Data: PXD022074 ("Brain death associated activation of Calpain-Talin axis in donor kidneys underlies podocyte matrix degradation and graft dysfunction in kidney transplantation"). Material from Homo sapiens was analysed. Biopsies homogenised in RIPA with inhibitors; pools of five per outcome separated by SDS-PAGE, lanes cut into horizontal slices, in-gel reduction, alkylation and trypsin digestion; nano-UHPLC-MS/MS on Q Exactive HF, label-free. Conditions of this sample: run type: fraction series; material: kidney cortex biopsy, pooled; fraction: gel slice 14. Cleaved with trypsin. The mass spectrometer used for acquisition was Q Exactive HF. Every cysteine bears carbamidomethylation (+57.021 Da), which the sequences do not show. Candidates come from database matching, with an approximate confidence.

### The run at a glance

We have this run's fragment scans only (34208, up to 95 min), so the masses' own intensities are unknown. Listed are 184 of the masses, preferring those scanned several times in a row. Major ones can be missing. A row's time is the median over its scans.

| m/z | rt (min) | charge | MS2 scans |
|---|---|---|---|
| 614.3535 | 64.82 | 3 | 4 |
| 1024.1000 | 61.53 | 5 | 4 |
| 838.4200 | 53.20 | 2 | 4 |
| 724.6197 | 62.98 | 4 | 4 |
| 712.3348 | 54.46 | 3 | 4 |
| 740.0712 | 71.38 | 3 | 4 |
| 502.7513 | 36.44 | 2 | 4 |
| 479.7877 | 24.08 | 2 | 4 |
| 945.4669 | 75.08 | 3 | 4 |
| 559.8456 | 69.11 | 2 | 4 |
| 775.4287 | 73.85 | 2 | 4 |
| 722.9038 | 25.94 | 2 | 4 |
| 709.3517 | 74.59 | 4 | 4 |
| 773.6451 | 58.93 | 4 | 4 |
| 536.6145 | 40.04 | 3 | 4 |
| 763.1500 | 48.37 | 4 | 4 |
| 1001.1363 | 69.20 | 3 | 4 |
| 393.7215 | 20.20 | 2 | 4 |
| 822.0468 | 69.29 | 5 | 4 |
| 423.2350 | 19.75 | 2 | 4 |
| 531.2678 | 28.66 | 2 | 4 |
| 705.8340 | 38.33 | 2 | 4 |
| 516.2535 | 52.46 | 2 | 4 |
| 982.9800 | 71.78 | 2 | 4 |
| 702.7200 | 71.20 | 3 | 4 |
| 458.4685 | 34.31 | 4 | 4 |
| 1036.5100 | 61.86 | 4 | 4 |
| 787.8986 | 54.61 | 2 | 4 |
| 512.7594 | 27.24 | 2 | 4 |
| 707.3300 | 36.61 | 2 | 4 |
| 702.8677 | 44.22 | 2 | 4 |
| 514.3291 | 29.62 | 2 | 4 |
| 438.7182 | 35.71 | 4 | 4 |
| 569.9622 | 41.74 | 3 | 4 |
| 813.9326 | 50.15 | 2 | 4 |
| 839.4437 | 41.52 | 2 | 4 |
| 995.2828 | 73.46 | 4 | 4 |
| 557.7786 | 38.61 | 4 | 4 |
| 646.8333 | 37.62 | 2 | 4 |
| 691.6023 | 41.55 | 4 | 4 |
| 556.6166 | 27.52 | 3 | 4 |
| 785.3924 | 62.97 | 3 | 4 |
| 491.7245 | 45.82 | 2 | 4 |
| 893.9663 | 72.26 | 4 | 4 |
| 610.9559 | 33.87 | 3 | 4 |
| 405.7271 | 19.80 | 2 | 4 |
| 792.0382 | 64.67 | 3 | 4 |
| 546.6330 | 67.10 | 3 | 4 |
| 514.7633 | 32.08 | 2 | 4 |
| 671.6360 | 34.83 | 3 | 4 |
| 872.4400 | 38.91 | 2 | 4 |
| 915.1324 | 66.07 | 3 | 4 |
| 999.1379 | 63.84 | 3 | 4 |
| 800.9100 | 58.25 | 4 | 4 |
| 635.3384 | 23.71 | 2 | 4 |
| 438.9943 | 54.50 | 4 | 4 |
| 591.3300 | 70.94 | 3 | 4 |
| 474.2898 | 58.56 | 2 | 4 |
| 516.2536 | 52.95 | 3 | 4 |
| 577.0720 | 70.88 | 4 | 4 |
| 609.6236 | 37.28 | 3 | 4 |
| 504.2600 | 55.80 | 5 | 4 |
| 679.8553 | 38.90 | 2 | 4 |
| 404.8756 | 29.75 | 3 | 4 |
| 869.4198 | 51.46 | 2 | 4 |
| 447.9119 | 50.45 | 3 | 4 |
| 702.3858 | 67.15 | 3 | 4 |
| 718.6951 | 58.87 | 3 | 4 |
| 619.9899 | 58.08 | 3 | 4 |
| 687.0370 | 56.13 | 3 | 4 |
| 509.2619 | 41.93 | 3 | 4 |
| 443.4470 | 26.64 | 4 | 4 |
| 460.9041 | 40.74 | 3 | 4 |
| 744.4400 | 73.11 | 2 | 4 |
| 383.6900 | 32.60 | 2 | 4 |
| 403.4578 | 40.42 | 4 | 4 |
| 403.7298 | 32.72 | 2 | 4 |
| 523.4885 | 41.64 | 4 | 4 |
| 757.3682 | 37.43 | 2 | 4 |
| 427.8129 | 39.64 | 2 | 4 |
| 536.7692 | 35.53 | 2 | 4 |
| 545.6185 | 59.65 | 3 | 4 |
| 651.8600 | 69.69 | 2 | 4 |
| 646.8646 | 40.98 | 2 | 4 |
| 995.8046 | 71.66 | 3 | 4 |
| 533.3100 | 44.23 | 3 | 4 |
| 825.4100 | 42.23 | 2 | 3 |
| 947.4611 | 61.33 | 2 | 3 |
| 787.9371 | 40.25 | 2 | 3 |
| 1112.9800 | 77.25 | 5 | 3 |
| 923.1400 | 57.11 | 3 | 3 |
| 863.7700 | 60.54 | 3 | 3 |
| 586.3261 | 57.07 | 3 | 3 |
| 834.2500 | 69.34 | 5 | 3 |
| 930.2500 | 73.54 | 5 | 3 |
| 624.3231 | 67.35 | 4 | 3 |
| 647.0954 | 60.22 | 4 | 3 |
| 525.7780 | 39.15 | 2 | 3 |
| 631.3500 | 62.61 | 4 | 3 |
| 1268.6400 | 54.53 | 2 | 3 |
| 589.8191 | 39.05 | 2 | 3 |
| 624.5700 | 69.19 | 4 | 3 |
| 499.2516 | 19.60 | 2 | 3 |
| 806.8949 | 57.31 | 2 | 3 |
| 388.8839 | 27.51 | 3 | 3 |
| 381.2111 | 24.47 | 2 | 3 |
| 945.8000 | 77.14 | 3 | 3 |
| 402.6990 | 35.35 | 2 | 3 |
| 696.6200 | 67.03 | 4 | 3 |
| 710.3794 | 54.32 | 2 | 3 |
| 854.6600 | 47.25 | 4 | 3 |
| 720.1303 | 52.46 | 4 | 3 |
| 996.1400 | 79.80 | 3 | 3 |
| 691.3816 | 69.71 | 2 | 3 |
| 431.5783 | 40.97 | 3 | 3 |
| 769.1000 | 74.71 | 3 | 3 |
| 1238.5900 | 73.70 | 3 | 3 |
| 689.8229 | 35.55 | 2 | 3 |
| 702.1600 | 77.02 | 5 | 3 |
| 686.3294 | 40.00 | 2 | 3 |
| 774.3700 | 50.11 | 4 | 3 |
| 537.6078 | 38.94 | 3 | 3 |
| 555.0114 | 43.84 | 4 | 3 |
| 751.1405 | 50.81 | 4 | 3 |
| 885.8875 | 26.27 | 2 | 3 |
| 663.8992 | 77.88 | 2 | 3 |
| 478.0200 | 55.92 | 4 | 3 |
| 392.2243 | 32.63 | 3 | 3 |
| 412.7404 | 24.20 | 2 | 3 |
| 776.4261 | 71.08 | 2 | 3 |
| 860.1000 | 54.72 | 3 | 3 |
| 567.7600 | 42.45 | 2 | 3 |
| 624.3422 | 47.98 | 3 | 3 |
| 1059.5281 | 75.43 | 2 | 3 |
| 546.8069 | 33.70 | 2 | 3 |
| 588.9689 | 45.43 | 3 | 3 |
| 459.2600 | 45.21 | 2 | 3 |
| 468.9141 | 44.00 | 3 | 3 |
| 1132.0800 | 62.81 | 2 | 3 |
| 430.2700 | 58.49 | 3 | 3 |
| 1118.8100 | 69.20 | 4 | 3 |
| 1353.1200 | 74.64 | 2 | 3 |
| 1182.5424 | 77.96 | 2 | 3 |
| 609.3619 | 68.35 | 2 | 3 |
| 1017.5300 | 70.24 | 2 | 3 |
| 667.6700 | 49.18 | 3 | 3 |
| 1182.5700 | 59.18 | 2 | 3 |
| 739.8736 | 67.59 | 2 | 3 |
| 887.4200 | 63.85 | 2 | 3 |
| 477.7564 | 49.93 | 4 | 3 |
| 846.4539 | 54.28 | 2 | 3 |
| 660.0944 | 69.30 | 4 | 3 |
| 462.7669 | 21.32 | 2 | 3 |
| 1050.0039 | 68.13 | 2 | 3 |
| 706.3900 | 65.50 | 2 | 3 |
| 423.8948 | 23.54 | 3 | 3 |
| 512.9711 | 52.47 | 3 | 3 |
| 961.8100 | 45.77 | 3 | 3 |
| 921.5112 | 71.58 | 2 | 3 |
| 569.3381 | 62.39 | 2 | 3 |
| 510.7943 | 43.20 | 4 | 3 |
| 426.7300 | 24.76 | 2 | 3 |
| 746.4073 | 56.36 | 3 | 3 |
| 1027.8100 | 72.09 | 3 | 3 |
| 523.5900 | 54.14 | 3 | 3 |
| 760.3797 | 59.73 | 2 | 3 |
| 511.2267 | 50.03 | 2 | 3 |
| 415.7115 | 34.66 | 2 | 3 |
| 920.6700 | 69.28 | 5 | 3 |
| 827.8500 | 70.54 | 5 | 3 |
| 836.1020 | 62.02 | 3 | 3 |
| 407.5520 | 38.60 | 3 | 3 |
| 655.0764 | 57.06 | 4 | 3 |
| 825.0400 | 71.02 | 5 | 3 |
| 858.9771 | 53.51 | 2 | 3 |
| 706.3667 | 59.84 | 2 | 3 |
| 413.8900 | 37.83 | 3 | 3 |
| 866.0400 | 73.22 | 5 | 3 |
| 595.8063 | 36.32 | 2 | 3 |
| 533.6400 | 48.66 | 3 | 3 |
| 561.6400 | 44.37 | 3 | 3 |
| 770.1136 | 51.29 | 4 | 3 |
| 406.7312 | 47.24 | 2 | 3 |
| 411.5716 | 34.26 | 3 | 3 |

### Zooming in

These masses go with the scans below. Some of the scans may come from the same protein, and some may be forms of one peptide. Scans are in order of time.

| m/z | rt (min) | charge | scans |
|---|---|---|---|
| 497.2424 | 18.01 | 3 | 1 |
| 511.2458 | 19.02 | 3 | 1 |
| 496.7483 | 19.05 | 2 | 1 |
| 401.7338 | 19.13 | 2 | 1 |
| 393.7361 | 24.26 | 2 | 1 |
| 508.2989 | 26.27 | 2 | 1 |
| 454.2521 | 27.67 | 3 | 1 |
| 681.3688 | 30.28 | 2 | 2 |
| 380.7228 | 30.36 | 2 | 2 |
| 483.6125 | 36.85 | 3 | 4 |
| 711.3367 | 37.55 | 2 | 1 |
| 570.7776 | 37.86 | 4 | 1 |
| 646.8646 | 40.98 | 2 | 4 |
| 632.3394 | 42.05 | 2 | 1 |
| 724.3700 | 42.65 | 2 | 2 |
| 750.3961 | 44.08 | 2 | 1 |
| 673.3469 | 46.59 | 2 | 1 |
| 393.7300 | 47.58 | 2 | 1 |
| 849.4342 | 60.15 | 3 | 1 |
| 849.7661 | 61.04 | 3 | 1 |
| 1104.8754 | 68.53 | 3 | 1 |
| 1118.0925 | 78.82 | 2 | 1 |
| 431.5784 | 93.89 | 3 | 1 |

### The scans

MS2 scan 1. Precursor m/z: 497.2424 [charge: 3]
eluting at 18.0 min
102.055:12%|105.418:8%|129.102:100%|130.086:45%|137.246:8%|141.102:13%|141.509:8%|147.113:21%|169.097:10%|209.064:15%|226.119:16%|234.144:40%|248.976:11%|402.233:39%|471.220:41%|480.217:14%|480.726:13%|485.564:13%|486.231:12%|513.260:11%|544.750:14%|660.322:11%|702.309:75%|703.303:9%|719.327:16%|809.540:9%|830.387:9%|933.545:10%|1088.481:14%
Proposed peptide: AREETDKEEPASK (99%)
Peak assignments:
147.11 → y1
234.14 → y2
402.23 → y4
660.32 → y6
486.23 → b4
702.31 → b6
830.39 → b7
480.22 → b8(2+)
1088.48 → b9
544.75 → b9(2+)
129.10 → y1-18
130.09 → y1-17
513.26 → y5-18
471.22 → b8-18(2+)
141.10 → int(PA-28)
169.10 → int(PA)
102.06 → imm. E

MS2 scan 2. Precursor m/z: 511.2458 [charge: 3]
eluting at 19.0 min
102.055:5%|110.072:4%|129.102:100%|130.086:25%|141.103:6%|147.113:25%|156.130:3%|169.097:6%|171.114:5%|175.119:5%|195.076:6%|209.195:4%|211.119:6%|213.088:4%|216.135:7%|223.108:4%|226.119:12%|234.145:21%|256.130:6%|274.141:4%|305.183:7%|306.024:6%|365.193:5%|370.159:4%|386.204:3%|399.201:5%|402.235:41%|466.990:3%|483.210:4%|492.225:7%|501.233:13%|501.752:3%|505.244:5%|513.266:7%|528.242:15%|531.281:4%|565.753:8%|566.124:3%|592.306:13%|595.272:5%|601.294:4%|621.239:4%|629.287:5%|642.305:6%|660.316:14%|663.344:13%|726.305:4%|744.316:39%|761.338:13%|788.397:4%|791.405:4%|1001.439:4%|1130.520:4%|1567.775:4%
Compared with scan 1, this peptide measures about 42.01 Da heavier. The peaks in common include scan 1's y1, y2, y4 and y6. Moved by the same mass, divided by the ion's charge: scan 1's b4 to 528.24, b6 to 744.32, b8(2+) to 501.23, b9(2+) to 565.75.
Proposed peptide: [Acetyl]-AREETDKEEPASK (85%); or something else (15%)
Peak assignments:
147.11 → y1
234.15 → y2
305.18 → y3
402.24 → y4
531.28 → y5
660.32 → y6
399.20 → b3
528.24 → b4
629.29 → b5
744.32 → b6
501.23 → b8(2+)
565.75 → b9(2+)
129.10 → y1-18
130.09 → y1-17
216.14 → y2-18
513.27 → y5-18
642.31 → y6-18
726.31 → b6-18
492.23 → b8-18(2+)
601.29 → a5
505.24 → parent-18(3+)
141.10 → int(PA-28)
169.10 → int(PA)
256.13 → int(PAS)
102.06 → imm. E

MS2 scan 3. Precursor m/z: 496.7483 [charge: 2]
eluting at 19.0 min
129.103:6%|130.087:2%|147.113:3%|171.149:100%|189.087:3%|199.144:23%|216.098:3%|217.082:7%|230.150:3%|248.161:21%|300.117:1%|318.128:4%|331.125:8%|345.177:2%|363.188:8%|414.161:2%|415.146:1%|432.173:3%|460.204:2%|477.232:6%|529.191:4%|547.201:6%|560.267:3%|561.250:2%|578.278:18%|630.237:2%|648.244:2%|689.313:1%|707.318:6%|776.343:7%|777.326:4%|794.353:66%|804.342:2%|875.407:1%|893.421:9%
Proposed peptide: VVSETNDTK (99%)
Peak assignments:
147.11 → y1
248.16 → y2
363.19 → y3
477.23 → y4
578.28 → y5
707.32 → y6
794.35 → y7
893.42 → y8
199.14 → b2
129.10 → y1-18
130.09 → y1-17
230.15 → y2-18
345.18 → y3-18
460.20 → y4-17
560.27 → y5-18
561.25 → y5-17
689.31 → y6-18
776.34 → y7-18
777.33 → y7-17
875.41 → y8-18
171.15 → a2
189.09 → int(SE-28)
216.10 → int(TN)
217.08 → int(SE)
300.12 → int(SET-18)
318.13 → int(SET)
331.13 → int(TND)
432.17 → int(SETN)

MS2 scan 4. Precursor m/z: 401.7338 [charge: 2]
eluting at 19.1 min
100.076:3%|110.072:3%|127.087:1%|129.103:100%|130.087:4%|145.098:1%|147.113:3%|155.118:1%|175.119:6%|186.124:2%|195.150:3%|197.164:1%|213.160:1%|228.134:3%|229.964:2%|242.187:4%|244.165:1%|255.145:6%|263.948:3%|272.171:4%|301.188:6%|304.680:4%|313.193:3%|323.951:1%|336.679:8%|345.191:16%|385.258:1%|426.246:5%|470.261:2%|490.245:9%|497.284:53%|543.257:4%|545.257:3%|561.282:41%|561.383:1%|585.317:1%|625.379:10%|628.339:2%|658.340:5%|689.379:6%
Proposed peptide: IKAAM[Oxidation]PR (99%)
Peak assignments:
175.12 → y1
272.17 → y2
490.25 → y4
561.28 → y5
689.38 → y6
345.19 → y6(2+)
242.19 → b2
255.15 → y2-17
426.25 → y4-64
497.28 → y5-64
625.38 → y6-64
313.19 → y6-64(2+)
336.68 → y6-17(2+)

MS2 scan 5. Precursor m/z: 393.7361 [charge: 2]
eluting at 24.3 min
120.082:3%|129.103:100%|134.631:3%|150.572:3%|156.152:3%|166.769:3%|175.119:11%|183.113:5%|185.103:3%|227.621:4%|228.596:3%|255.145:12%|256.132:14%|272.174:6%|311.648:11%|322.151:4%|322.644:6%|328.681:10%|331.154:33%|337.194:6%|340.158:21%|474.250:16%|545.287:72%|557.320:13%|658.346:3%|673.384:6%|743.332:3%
Compared with scan 4, this peptide measures about 16.00 Da lighter. Shared peaks include scan 4's y1 and y2. Moved by the same mass, divided by the ion's charge: that scan's y4 to 474.25, y5 to 545.29, y6 to 673.38, y6(2+) to 337.19.
Proposed peptide: IKAAMPR (99%)
Peak assignments:
175.12 → y1
272.17 → y2
474.25 → y4
545.29 → y5
673.38 → y6
337.19 → y6(2+)
255.15 → y2-17
328.68 → y6-17(2+)

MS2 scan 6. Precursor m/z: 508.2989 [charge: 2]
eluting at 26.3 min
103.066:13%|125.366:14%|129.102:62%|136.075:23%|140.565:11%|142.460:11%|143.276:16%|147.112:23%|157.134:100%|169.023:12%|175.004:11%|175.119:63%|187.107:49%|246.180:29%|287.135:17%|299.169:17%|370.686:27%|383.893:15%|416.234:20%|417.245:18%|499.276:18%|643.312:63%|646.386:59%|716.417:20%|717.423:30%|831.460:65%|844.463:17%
Proposed peptide: ALNATKLER (99%)
Peak assignments:
175.12 → y1
417.25 → y3
646.39 → y5
717.42 → y6
831.46 → y7
416.23 → y7(2+)
299.17 → b3
287.14 → y2-17
157.13 → a2

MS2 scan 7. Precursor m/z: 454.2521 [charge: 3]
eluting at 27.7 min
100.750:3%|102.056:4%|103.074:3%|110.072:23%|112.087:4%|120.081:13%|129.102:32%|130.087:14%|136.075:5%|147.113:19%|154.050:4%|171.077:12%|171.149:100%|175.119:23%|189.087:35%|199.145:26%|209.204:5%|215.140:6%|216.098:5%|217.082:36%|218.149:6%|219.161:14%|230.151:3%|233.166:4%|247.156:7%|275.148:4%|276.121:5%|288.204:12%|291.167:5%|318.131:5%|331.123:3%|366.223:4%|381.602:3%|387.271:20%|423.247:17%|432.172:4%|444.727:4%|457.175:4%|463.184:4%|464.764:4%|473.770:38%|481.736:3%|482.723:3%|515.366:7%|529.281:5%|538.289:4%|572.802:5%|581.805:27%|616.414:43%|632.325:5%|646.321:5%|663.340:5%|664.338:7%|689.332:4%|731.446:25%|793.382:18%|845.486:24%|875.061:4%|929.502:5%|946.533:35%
Relative to scan 3, this peptide measures about 368.25 Da heavier. The peaks in common include that scan's b2. Moved by the same mass: scan 3's y1 to 515.37 (y4 here), y2 to 616.41 (y5 here), y3 to 731.45 (y6 here), y4 to 845.49 (y7 here), y5 to 946.53 (y8 here).
Proposed peptide: VVSETNDTKVLR (99%)
Peak assignments:
175.12 → y1
288.20 → y2
387.27 → y3
515.37 → y4
616.41 → y5
731.45 → y6
366.22 → y6(2+)
845.49 → y7
423.25 → y7(2+)
946.53 → y8
473.77 → y8(2+)
538.29 → y9(2+)
581.81 → y10(2+)
199.15 → b2
929.50 → y8-17
464.76 → y8-18(2+)
529.28 → y9-18(2+)
572.80 → y10-18(2+)
171.15 → a2
189.09 → int(SE-28)
216.10 → int(TN)
217.08 → int(SE)
230.15 → int(TK)
318.13 → int(SET)
331.12 → int(TND)
432.17 → int(SETN)
102.06 → imm. E
112.09 → imm. R-17

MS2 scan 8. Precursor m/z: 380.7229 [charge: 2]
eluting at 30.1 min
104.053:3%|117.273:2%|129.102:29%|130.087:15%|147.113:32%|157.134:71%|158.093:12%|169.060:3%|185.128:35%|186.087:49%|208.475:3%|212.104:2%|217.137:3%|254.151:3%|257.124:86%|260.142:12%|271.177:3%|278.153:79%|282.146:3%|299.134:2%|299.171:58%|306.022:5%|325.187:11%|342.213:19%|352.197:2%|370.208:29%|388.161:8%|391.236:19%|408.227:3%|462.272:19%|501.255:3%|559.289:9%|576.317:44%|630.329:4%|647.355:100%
Proposed peptide: IANAIMK (99%)
Peak assignments:
147.11 → y1
278.15 → y2
391.24 → y3
462.27 → y4
576.32 → y5
647.36 → y6
185.13 → b2
299.17 → b3
370.21 → b4
129.10 → y1-18
130.09 → y1-17
260.14 → y2-18
559.29 → y5-17
630.33 → y6-17
282.15 → b3-17
352.20 → b4-18
157.13 → a2
271.18 → a3
342.21 → a4
158.09 → int(AN-28)
186.09 → int(AN)
257.12 → int(ANA)
104.05 → imm. M

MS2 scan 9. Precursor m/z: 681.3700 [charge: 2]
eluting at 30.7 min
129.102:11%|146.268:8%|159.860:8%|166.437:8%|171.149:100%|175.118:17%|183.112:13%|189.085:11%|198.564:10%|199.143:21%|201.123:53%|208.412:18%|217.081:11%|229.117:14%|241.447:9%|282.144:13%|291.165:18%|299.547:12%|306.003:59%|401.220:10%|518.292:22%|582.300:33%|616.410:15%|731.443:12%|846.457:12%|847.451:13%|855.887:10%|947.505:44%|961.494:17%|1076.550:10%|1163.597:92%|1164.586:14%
Relative to scan 7, the neutral mass is about 0.99 Da heavier. Shared peaks include that scan's b2, y1, y5 and y6. Shifted by that mass, divided by the ion's charge: scan 7's y8 to 947.51, y10(2+) to 582.30.
Proposed peptide: VVSETN[Deamidated]DTKVLR (99%)
Peak assignments:
175.12 → y1
616.41 → y5
731.44 → y6
846.46 → y7
947.51 → y8
1076.55 → y9
1163.60 → y10
582.30 → y10(2+)
199.14 → b2
171.15 → a2
189.09 → int(SE-28)
217.08 → int(SE)

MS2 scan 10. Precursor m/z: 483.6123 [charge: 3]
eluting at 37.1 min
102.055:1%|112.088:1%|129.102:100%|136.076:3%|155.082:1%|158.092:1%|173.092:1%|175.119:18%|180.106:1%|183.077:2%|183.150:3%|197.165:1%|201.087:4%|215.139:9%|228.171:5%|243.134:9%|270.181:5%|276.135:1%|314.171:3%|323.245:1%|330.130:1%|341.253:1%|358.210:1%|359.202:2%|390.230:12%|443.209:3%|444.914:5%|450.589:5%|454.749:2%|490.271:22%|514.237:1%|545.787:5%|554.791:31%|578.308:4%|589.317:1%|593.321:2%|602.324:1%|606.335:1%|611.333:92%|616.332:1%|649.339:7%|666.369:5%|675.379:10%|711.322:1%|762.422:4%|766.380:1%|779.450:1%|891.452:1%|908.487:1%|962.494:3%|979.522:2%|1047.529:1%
Proposed peptide: VKLEAEIATYRR (99%)
Peak assignments:
175.12 → y1
666.37 → y5
779.45 → y6
390.23 → y6(2+)
908.49 → y7
454.75 → y7(2+)
979.52 → y8
490.27 → y8(2+)
554.79 → y9(2+)
611.33 → y10(2+)
675.38 → y11(2+)
450.59 → y11(3+)
228.17 → b2
341.25 → b3
158.09 → y1-17
578.31 → y4-17
649.34 → y5-17
762.42 → y6-17
962.49 → y8-17
545.79 → y9-18(2+)
602.32 → y10-18(2+)
323.25 → b3-18
155.08 → int(AT-18)
173.09 → int(AT)
183.08 → int(EA-18)
201.09 → int(EA)
215.14 → int(LE-28)
243.13 → int(LE)
314.17 → int(LEA)
330.13 → int(EAE)
102.06 → imm. E
112.09 → imm. R-17
136.08 → imm. Y

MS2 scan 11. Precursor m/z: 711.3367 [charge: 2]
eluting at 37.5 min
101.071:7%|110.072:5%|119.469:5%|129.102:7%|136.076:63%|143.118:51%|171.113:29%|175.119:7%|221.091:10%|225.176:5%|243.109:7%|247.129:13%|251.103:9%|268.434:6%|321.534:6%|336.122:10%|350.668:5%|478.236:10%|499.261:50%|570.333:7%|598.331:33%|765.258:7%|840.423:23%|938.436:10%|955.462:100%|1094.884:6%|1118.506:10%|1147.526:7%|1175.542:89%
Proposed peptide: RAAAEVNQDYGLD (99%)
Peak assignments:
247.13 → y2
499.26 → b5
598.33 → b6
840.42 → b8
955.46 → b9
478.24 → b9(2+)
1118.51 → b10
1175.54 → b11
938.44 → b9-17
570.33 → a6
143.12 → int(GL-28)
171.11 → int(GL)
221.09 → int(YG)
243.11 → int(NQ)
336.12 → int(DYG)
101.07 → imm. Q
136.08 → imm. Y

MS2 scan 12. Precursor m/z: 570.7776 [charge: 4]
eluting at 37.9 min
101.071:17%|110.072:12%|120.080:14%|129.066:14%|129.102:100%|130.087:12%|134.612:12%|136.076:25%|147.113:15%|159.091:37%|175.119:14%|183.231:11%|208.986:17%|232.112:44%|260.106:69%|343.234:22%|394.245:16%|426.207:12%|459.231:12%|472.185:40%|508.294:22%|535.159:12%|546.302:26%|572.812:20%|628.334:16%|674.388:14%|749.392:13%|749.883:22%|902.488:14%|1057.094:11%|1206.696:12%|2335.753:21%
Proposed peptide: WDYTAQQDQELDIKKNER (90%)
Peak assignments:
175.12 → y1
546.30 → y4
674.39 → y5
394.25 → y6(2+)
902.49 → y7
508.29 → y8(2+)
572.81 → y9(2+)
628.33 → y10-17(2+)
749.39 → y12-18(2+)
749.88 → y12-17(2+)
101.07 → imm. Q
136.08 → imm. Y
159.09 → imm. W

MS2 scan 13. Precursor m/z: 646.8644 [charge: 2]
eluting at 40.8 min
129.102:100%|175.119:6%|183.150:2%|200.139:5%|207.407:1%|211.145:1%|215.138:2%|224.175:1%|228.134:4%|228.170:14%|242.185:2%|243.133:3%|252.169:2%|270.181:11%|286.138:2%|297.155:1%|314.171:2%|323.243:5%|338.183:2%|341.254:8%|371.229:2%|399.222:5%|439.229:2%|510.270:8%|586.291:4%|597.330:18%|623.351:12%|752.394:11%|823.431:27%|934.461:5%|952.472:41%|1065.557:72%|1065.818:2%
Relative to scan 10, the neutral mass is about 156.10 Da lighter. The peaks in common include scan 10's b2, b3 and y1. Moved by the same mass, divided by the ion's charge: that scan's y5 to 510.27 (y4 here), y6 to 623.35 (y5 here), y7 to 752.39 (y6 here), y8 to 823.43 (y7 here), y11(2+) to 597.33 (y10(2+) here).
Proposed peptide: VKLEAEIATYR (99%)
Peak assignments:
175.12 → y1
338.18 → y2
439.23 → y3
510.27 → y4
623.35 → y5
752.39 → y6
823.43 → y7
952.47 → y8
1065.56 → y9
597.33 → y10(2+)
228.17 → b2
341.25 → b3
934.46 → y8-18
211.15 → b2-17
323.24 → b3-18
215.14 → int(LE-28)
242.19 → int(KL)
243.13 → int(LE)
314.17 → int(LEA)
371.23 → int(KLE)

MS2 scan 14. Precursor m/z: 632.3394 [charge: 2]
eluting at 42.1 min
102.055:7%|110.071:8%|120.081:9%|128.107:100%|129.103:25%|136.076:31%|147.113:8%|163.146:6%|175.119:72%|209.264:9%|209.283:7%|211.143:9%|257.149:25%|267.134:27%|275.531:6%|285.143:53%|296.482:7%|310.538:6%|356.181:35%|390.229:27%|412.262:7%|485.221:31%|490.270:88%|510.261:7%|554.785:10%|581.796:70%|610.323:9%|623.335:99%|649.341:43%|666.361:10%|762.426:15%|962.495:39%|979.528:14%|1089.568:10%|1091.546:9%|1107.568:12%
Relative to scan 10, this peptide measures about 185.15 Da lighter. Shared peaks include scan 10's y1, y5, y6(2+), y8, y8(2+) and y9(2+).
Proposed peptide: [Acetyl]-LEAEIATYRR (85%); or something else (15%)
Peak assignments:
175.12 → y1
666.36 → y5
390.23 → y6(2+)
979.53 → y8
490.27 → y8(2+)
554.79 → y9(2+)
285.14 → b2
356.18 → b3
485.22 → b4
1089.57 → b9
649.34 → y5-17
762.43 → y6-17
962.50 → y8-17
1091.55 → y9-17
267.13 → b2-18
128.11 → a1
257.15 → a2
623.34 → parent-18(2+)
102.06 → imm. E
136.08 → imm. Y

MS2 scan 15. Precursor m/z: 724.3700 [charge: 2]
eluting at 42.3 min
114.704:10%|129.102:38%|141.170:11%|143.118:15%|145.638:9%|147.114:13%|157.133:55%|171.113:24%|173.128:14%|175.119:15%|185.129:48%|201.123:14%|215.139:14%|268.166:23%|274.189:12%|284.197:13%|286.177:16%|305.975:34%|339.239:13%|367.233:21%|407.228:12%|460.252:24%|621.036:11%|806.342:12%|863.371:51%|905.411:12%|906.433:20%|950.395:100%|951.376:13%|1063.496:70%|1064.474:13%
Proposed peptide: LATVLSGACDGEVR (90%)
Peak assignments:
175.12 → y1
274.19 → y2
460.25 → y4
806.34 → y7
863.37 → y8
950.40 → y9
1063.50 → y10
185.13 → b2
286.18 → b3
268.17 → b3-18
367.23 → b4-18
157.13 → a2
173.13 → int(TV-28)
201.12 → int(TV)

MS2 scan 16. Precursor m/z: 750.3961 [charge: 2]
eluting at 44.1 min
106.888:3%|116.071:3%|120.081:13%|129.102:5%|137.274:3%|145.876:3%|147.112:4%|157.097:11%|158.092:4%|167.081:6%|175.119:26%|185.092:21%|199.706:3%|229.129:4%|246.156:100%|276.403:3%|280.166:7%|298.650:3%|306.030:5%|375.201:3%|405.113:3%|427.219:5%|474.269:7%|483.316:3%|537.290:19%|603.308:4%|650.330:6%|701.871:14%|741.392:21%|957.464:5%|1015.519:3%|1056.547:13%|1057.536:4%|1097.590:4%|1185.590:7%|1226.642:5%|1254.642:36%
Proposed peptide: [Delta:H(2)C(2)]-ASLENSLREVEAR (90%)
Peak assignments:
175.12 → y1
246.16 → y2
375.20 → y3
474.27 → y4
603.31 → y5
537.29 → y9(2+)
701.87 → y12(2+)
185.09 → b2
427.22 → b4
741.39 → b7
1254.64 → b11
158.09 → y1-17
229.13 → y2-17
1056.55 → y9-17
1185.59 → y10-17
167.08 → b2-18
280.17 → b3-18
157.10 → a2
1226.64 → a11

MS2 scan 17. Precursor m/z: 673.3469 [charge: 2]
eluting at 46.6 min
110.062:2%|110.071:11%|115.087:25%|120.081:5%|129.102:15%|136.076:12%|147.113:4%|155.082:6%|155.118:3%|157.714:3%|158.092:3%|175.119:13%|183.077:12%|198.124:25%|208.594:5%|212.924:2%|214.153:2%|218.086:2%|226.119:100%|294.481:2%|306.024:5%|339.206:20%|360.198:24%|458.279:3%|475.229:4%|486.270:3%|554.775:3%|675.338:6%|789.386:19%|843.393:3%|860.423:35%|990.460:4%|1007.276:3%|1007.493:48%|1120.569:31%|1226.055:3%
Proposed peptide: [Delta:H(2)C(2)]-AQIFANTVDNAR (85%); or something else (15%)
Peak assignments:
175.12 → y1
360.20 → y3
475.23 → y4
675.34 → y6
789.39 → y7
860.42 → y8
1007.49 → y9
1120.57 → y10
226.12 → b2
339.21 → b3
486.27 → b4
158.09 → y1-17
843.39 → y8-17
990.46 → y9-17
198.12 → a2
458.28 → a4
120.08 → imm. F

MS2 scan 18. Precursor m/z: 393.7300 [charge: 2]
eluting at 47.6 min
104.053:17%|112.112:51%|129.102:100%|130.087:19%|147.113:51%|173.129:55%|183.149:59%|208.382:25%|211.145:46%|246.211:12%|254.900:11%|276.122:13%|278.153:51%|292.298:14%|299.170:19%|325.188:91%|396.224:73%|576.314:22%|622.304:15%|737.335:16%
Compared with scan 8, this peptide measures about 26.01 Da heavier. Shared peaks include that scan's y1, y2 and y5. Shifted by that mass: scan 8's b2 to 211.15, b3 to 325.19, b4 to 396.22.
Proposed peptide: [Delta:H(2)C(2)]-IANAIMK (90%)
Peak assignments:
147.11 → y1
278.15 → y2
576.31 → y5
211.15 → b2
325.19 → b3
396.22 → b4
129.10 → y1-18
130.09 → y1-17
112.11 → a1
183.15 → a2
299.17 → int(NAI)
104.05 → imm. M

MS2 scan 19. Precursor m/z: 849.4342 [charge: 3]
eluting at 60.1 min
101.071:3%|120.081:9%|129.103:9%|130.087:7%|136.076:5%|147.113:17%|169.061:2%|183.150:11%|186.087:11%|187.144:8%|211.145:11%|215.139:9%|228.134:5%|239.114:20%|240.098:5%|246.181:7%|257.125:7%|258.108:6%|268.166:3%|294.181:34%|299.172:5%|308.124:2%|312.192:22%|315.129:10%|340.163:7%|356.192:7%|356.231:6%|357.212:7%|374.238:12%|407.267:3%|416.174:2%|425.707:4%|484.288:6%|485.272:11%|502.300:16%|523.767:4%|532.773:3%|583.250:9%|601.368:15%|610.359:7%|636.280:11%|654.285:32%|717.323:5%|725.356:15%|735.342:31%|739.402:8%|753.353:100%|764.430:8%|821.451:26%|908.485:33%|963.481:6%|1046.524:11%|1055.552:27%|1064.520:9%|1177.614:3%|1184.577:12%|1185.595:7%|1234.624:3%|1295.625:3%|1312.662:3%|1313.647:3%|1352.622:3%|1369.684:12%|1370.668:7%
Proposed peptide: THTQDAVPLTLGQEFSGYVQQVK (99%)
Peak assignments:
147.11 → y1
246.18 → y2
374.24 → y3
502.30 → y4
601.37 → y5
764.43 → y6
821.45 → y7
908.49 → y8
1055.55 → y9
1312.66 → y11
1369.68 → y12
239.11 → b2
340.16 → b3
583.25 → b5
654.29 → b6
753.35 → b7
425.71 → b8(2+)
963.48 → b9
532.77 → b10(2+)
1177.61 → b11
129.10 → y1-18
130.09 → y1-17
356.23 → y3-18
357.21 → y3-17
484.29 → y4-18
485.27 → y4-17
1295.63 → y11-17
636.28 → b6-18
735.34 → b7-18
1046.52 → b10-18
523.77 → b10-18(2+)
725.36 → a7
183.15 → int(PL-28)
186.09 → int(GQ)
187.14 → int(LT-28)
211.15 → int(PL)
215.14 → int(LT)
228.13 → int(VQ)
240.10 → int(QE-18)
257.13 → int(QQ)
258.11 → int(QE)
268.17 → int(AVP)
294.18 → int(PLT-18)
299.17 → int(LGQ)
308.12 → int(SGY)
312.19 → int(PLT)
315.13 → int(QDA)
356.19 → int(VQQ)
416.17 → int(TQDA)
610.36 → int(PLTLGQ)
101.07 → imm. Q
120.08 → imm. F
136.08 → imm. Y

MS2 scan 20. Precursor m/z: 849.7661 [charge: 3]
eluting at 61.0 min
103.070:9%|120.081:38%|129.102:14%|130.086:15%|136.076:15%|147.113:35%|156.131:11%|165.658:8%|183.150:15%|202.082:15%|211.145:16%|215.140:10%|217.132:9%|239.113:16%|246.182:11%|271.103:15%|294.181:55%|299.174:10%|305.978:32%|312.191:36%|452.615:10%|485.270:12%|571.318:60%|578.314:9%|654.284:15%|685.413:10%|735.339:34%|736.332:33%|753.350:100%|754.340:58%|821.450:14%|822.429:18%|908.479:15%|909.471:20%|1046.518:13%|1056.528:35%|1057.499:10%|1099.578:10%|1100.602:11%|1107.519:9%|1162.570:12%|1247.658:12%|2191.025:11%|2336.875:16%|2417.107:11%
Proposed peptide: THTQDAVPLTLGQEFSGYVQQ[Deamidated]VK (40%); or THTQDAVPLTLGQEFSGYVQ[Deamidated]QVK (30%); or THTQDAVPLTLGQEFSGYVQQVK as its M+1 isotope (10%); or something else (20%)
Peak assignments for the leading candidate:
147.11 → y1
246.18 → y2
822.43 → y7
909.47 → y8
1056.53 → y9
239.11 → b2
654.28 → b6
753.35 → b7
129.10 → y1-18
130.09 → y1-17
485.27 → y4-18
735.34 → b7-18
736.33 → b7-17
1046.52 → b10-18
183.15 → int(PL-28)
211.15 → int(PL)
215.14 → int(LT)
294.18 → int(PLT-18)
312.19 → int(PLT)
120.08 → imm. F
136.08 → imm. Y

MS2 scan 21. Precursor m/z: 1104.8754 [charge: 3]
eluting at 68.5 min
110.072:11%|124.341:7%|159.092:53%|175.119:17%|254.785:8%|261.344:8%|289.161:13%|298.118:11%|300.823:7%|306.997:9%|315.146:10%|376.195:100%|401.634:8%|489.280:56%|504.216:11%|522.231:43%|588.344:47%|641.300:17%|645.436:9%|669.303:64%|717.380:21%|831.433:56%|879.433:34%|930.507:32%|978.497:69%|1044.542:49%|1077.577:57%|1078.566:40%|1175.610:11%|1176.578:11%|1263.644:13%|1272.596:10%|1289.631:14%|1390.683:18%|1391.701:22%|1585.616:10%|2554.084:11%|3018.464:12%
Proposed peptide: [Acetyl]-LNDHFPLVVWQTGSGTQTNMNVNEVISNR (80%); or something else (20%)
Peak assignments:
175.12 → y1
289.16 → y2
376.20 → y3
489.28 → y4
588.34 → y5
717.38 → y6
831.43 → y7
930.51 → y8
1044.54 → y9
1289.63 → y11
1390.68 → y12
522.23 → b4
669.30 → b5
879.43 → b7
978.50 → b8
1077.58 → b9
1263.64 → b10
1391.70 → b11
1272.60 → y11-17
504.22 → b4-18
315.15 → int(WQ)
110.07 → imm. H
159.09 → imm. W

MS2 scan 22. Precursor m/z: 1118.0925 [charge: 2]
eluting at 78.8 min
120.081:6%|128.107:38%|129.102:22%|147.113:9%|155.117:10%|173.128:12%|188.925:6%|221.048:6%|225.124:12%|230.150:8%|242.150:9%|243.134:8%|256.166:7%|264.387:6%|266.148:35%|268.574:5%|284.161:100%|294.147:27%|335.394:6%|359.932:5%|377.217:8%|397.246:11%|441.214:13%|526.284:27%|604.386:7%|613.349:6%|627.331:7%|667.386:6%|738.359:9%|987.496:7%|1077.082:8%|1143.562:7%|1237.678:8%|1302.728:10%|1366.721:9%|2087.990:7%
Proposed peptide: [Acetyl]-LQLETEIEALKEELLFM[Oxidation]K (85%); or something else (15%)
Peak assignments:
147.11 → y1
294.15 → y2
441.21 → y3
667.39 → y5
1237.68 → y10
1366.72 → y11
284.16 → b2
397.25 → b3
526.28 → b4
627.33 → b5
129.10 → y1-18
230.15 → y2-64
377.22 → y3-64
1302.73 → y11-64
266.15 → b2-18
738.36 → b6-18
128.11 → a1
256.17 → a2
225.12 → int(LE-18)
242.15 → int(QL)
243.13 → int(LE)
120.08 → imm. F

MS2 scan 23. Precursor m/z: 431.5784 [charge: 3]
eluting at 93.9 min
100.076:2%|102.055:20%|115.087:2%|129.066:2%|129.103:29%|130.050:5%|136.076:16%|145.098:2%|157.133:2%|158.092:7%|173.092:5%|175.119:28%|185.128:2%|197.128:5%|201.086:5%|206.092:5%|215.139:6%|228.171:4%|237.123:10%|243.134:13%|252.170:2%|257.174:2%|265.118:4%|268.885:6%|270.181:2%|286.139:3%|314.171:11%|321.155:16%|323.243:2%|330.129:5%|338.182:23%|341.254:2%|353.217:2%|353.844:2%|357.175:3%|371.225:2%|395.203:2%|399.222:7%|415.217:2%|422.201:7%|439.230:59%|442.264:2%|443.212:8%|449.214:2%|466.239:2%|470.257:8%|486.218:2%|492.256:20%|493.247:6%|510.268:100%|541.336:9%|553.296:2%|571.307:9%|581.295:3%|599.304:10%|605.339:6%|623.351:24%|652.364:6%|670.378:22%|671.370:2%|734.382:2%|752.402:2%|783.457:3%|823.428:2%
Same neutral mass as scan 13, in a different charge state, but 53 min later. Recurring here: scan 13's b3, y1, y2, y3, y4, y5, y6 and y7.
Proposed peptide: VKLEAEIATYR (98%)
Peak assignments:
175.12 → y1
338.18 → y2
439.23 → y3
510.27 → y4
623.35 → y5
752.40 → y6
823.43 → y7
228.17 → b2
341.25 → b3
541.34 → b5
670.38 → b6
783.46 → b7
158.09 → y1-17
321.16 → y2-17
422.20 → y3-17
492.26 → y4-18
605.34 → y5-18
734.38 → y6-18
323.24 → b3-18
652.36 → b6-18
145.10 → int(AT-28)
157.13 → int(IA-28)
173.09 → int(AT)
185.13 → int(IA)
201.09 → int(EA)
215.14 → int(LE-28)
237.12 → int(TY-28)
243.13 → int(LE)
265.12 → int(TY)
314.17 → int(LEA)
330.13 → int(EAE)
415.22 → int(EIAT)
442.26 → int(KLEA)
443.21 → int(LEAE)
102.06 → imm. E
136.08 → imm. Y

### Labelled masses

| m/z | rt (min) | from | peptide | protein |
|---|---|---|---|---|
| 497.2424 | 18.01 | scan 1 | AREETDKEEPASK | SSB |
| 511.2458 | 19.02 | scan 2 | [Acetyl]-AREETDKEEPASK | SSB |
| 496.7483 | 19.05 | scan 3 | VVSETNDTK | KRT18 (or a close relative) |
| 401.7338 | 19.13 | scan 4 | IKAAM[Oxidation]PR | FH |
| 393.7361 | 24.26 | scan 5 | IKAAMPR | FH |
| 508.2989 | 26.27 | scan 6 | ALNATKLER | DCAF13 |
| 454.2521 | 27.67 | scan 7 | VVSETNDTKVLR | KRT18 (or a close relative) |
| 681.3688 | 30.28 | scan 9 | VVSETN[Deamidated]DTKVLR | KRT18 (or a close relative) |
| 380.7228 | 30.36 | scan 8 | IANAIMK | FH |
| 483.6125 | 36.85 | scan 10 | VKLEAEIATYRR | KRT18 (or a close relative) |
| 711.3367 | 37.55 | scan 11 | RAAAEVNQDYGLD | FH |
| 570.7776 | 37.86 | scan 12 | WDYTAQQDQELDIKKNER | NCK2 |
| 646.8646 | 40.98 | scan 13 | VKLEAEIATYR | KRT18 (or a close relative) |
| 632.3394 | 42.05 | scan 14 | [Acetyl]-LEAEIATYRR | KRT18 (or a close relative) |
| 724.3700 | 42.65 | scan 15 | LATVLSGACDGEVR | DCAF13 |
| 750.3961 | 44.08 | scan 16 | [Delta:H(2)C(2)]-ASLENSLREVEAR | KRT18 (or a close relative) |
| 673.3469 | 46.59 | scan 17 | [Delta:H(2)C(2)]-AQIFANTVDNAR | KRT18 (or a close relative) |
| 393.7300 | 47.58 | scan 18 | [Delta:H(2)C(2)]-IANAIMK | FH |
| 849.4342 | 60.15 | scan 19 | THTQDAVPLTLGQEFSGYVQQVK | FH |
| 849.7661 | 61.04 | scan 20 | THTQDAVPLTLGQEFSGYVQQ[Deamidated]VK (modification uncertain) | FH |
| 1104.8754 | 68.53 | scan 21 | [Acetyl]-LNDHFPLVVWQTGSGTQTNMNVNEVISNR (uncertain) | FH, if the peptide is right |
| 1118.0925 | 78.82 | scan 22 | [Acetyl]-LQLETEIEALKEELLFM[Oxidation]K | KRT18 (or a close relative) |
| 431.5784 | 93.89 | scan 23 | VKLEAEIATYR | KRT18 (or a close relative) |

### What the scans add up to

- Scans 3, 7, 9, 10, 13, 14, 16, 17, 22 and 23: 8 peptides of Keratin, type I cytoskeletal 18 (KRT18, P05783). These scans cover residues 138-149, 197-214, 318-330, 371-382 and 418-429 of its 430 residues.
- Scans 4, 5, 8, 11, 18, 19 and 20: 4 peptides of Fumarate hydratase, mitochondrial (FH, P07954). These scans cover residues 101-113, 116-122, 234-256 and 262-268 of its 510 residues. Scan 21 may belong here too.
- Scans 6 and 15: 2 peptides of DDB1- and CUL4-associated factor 13 (DCAF13, Q9NV06). These scans cover residues 44-52 and 79-92 of its 445 residues.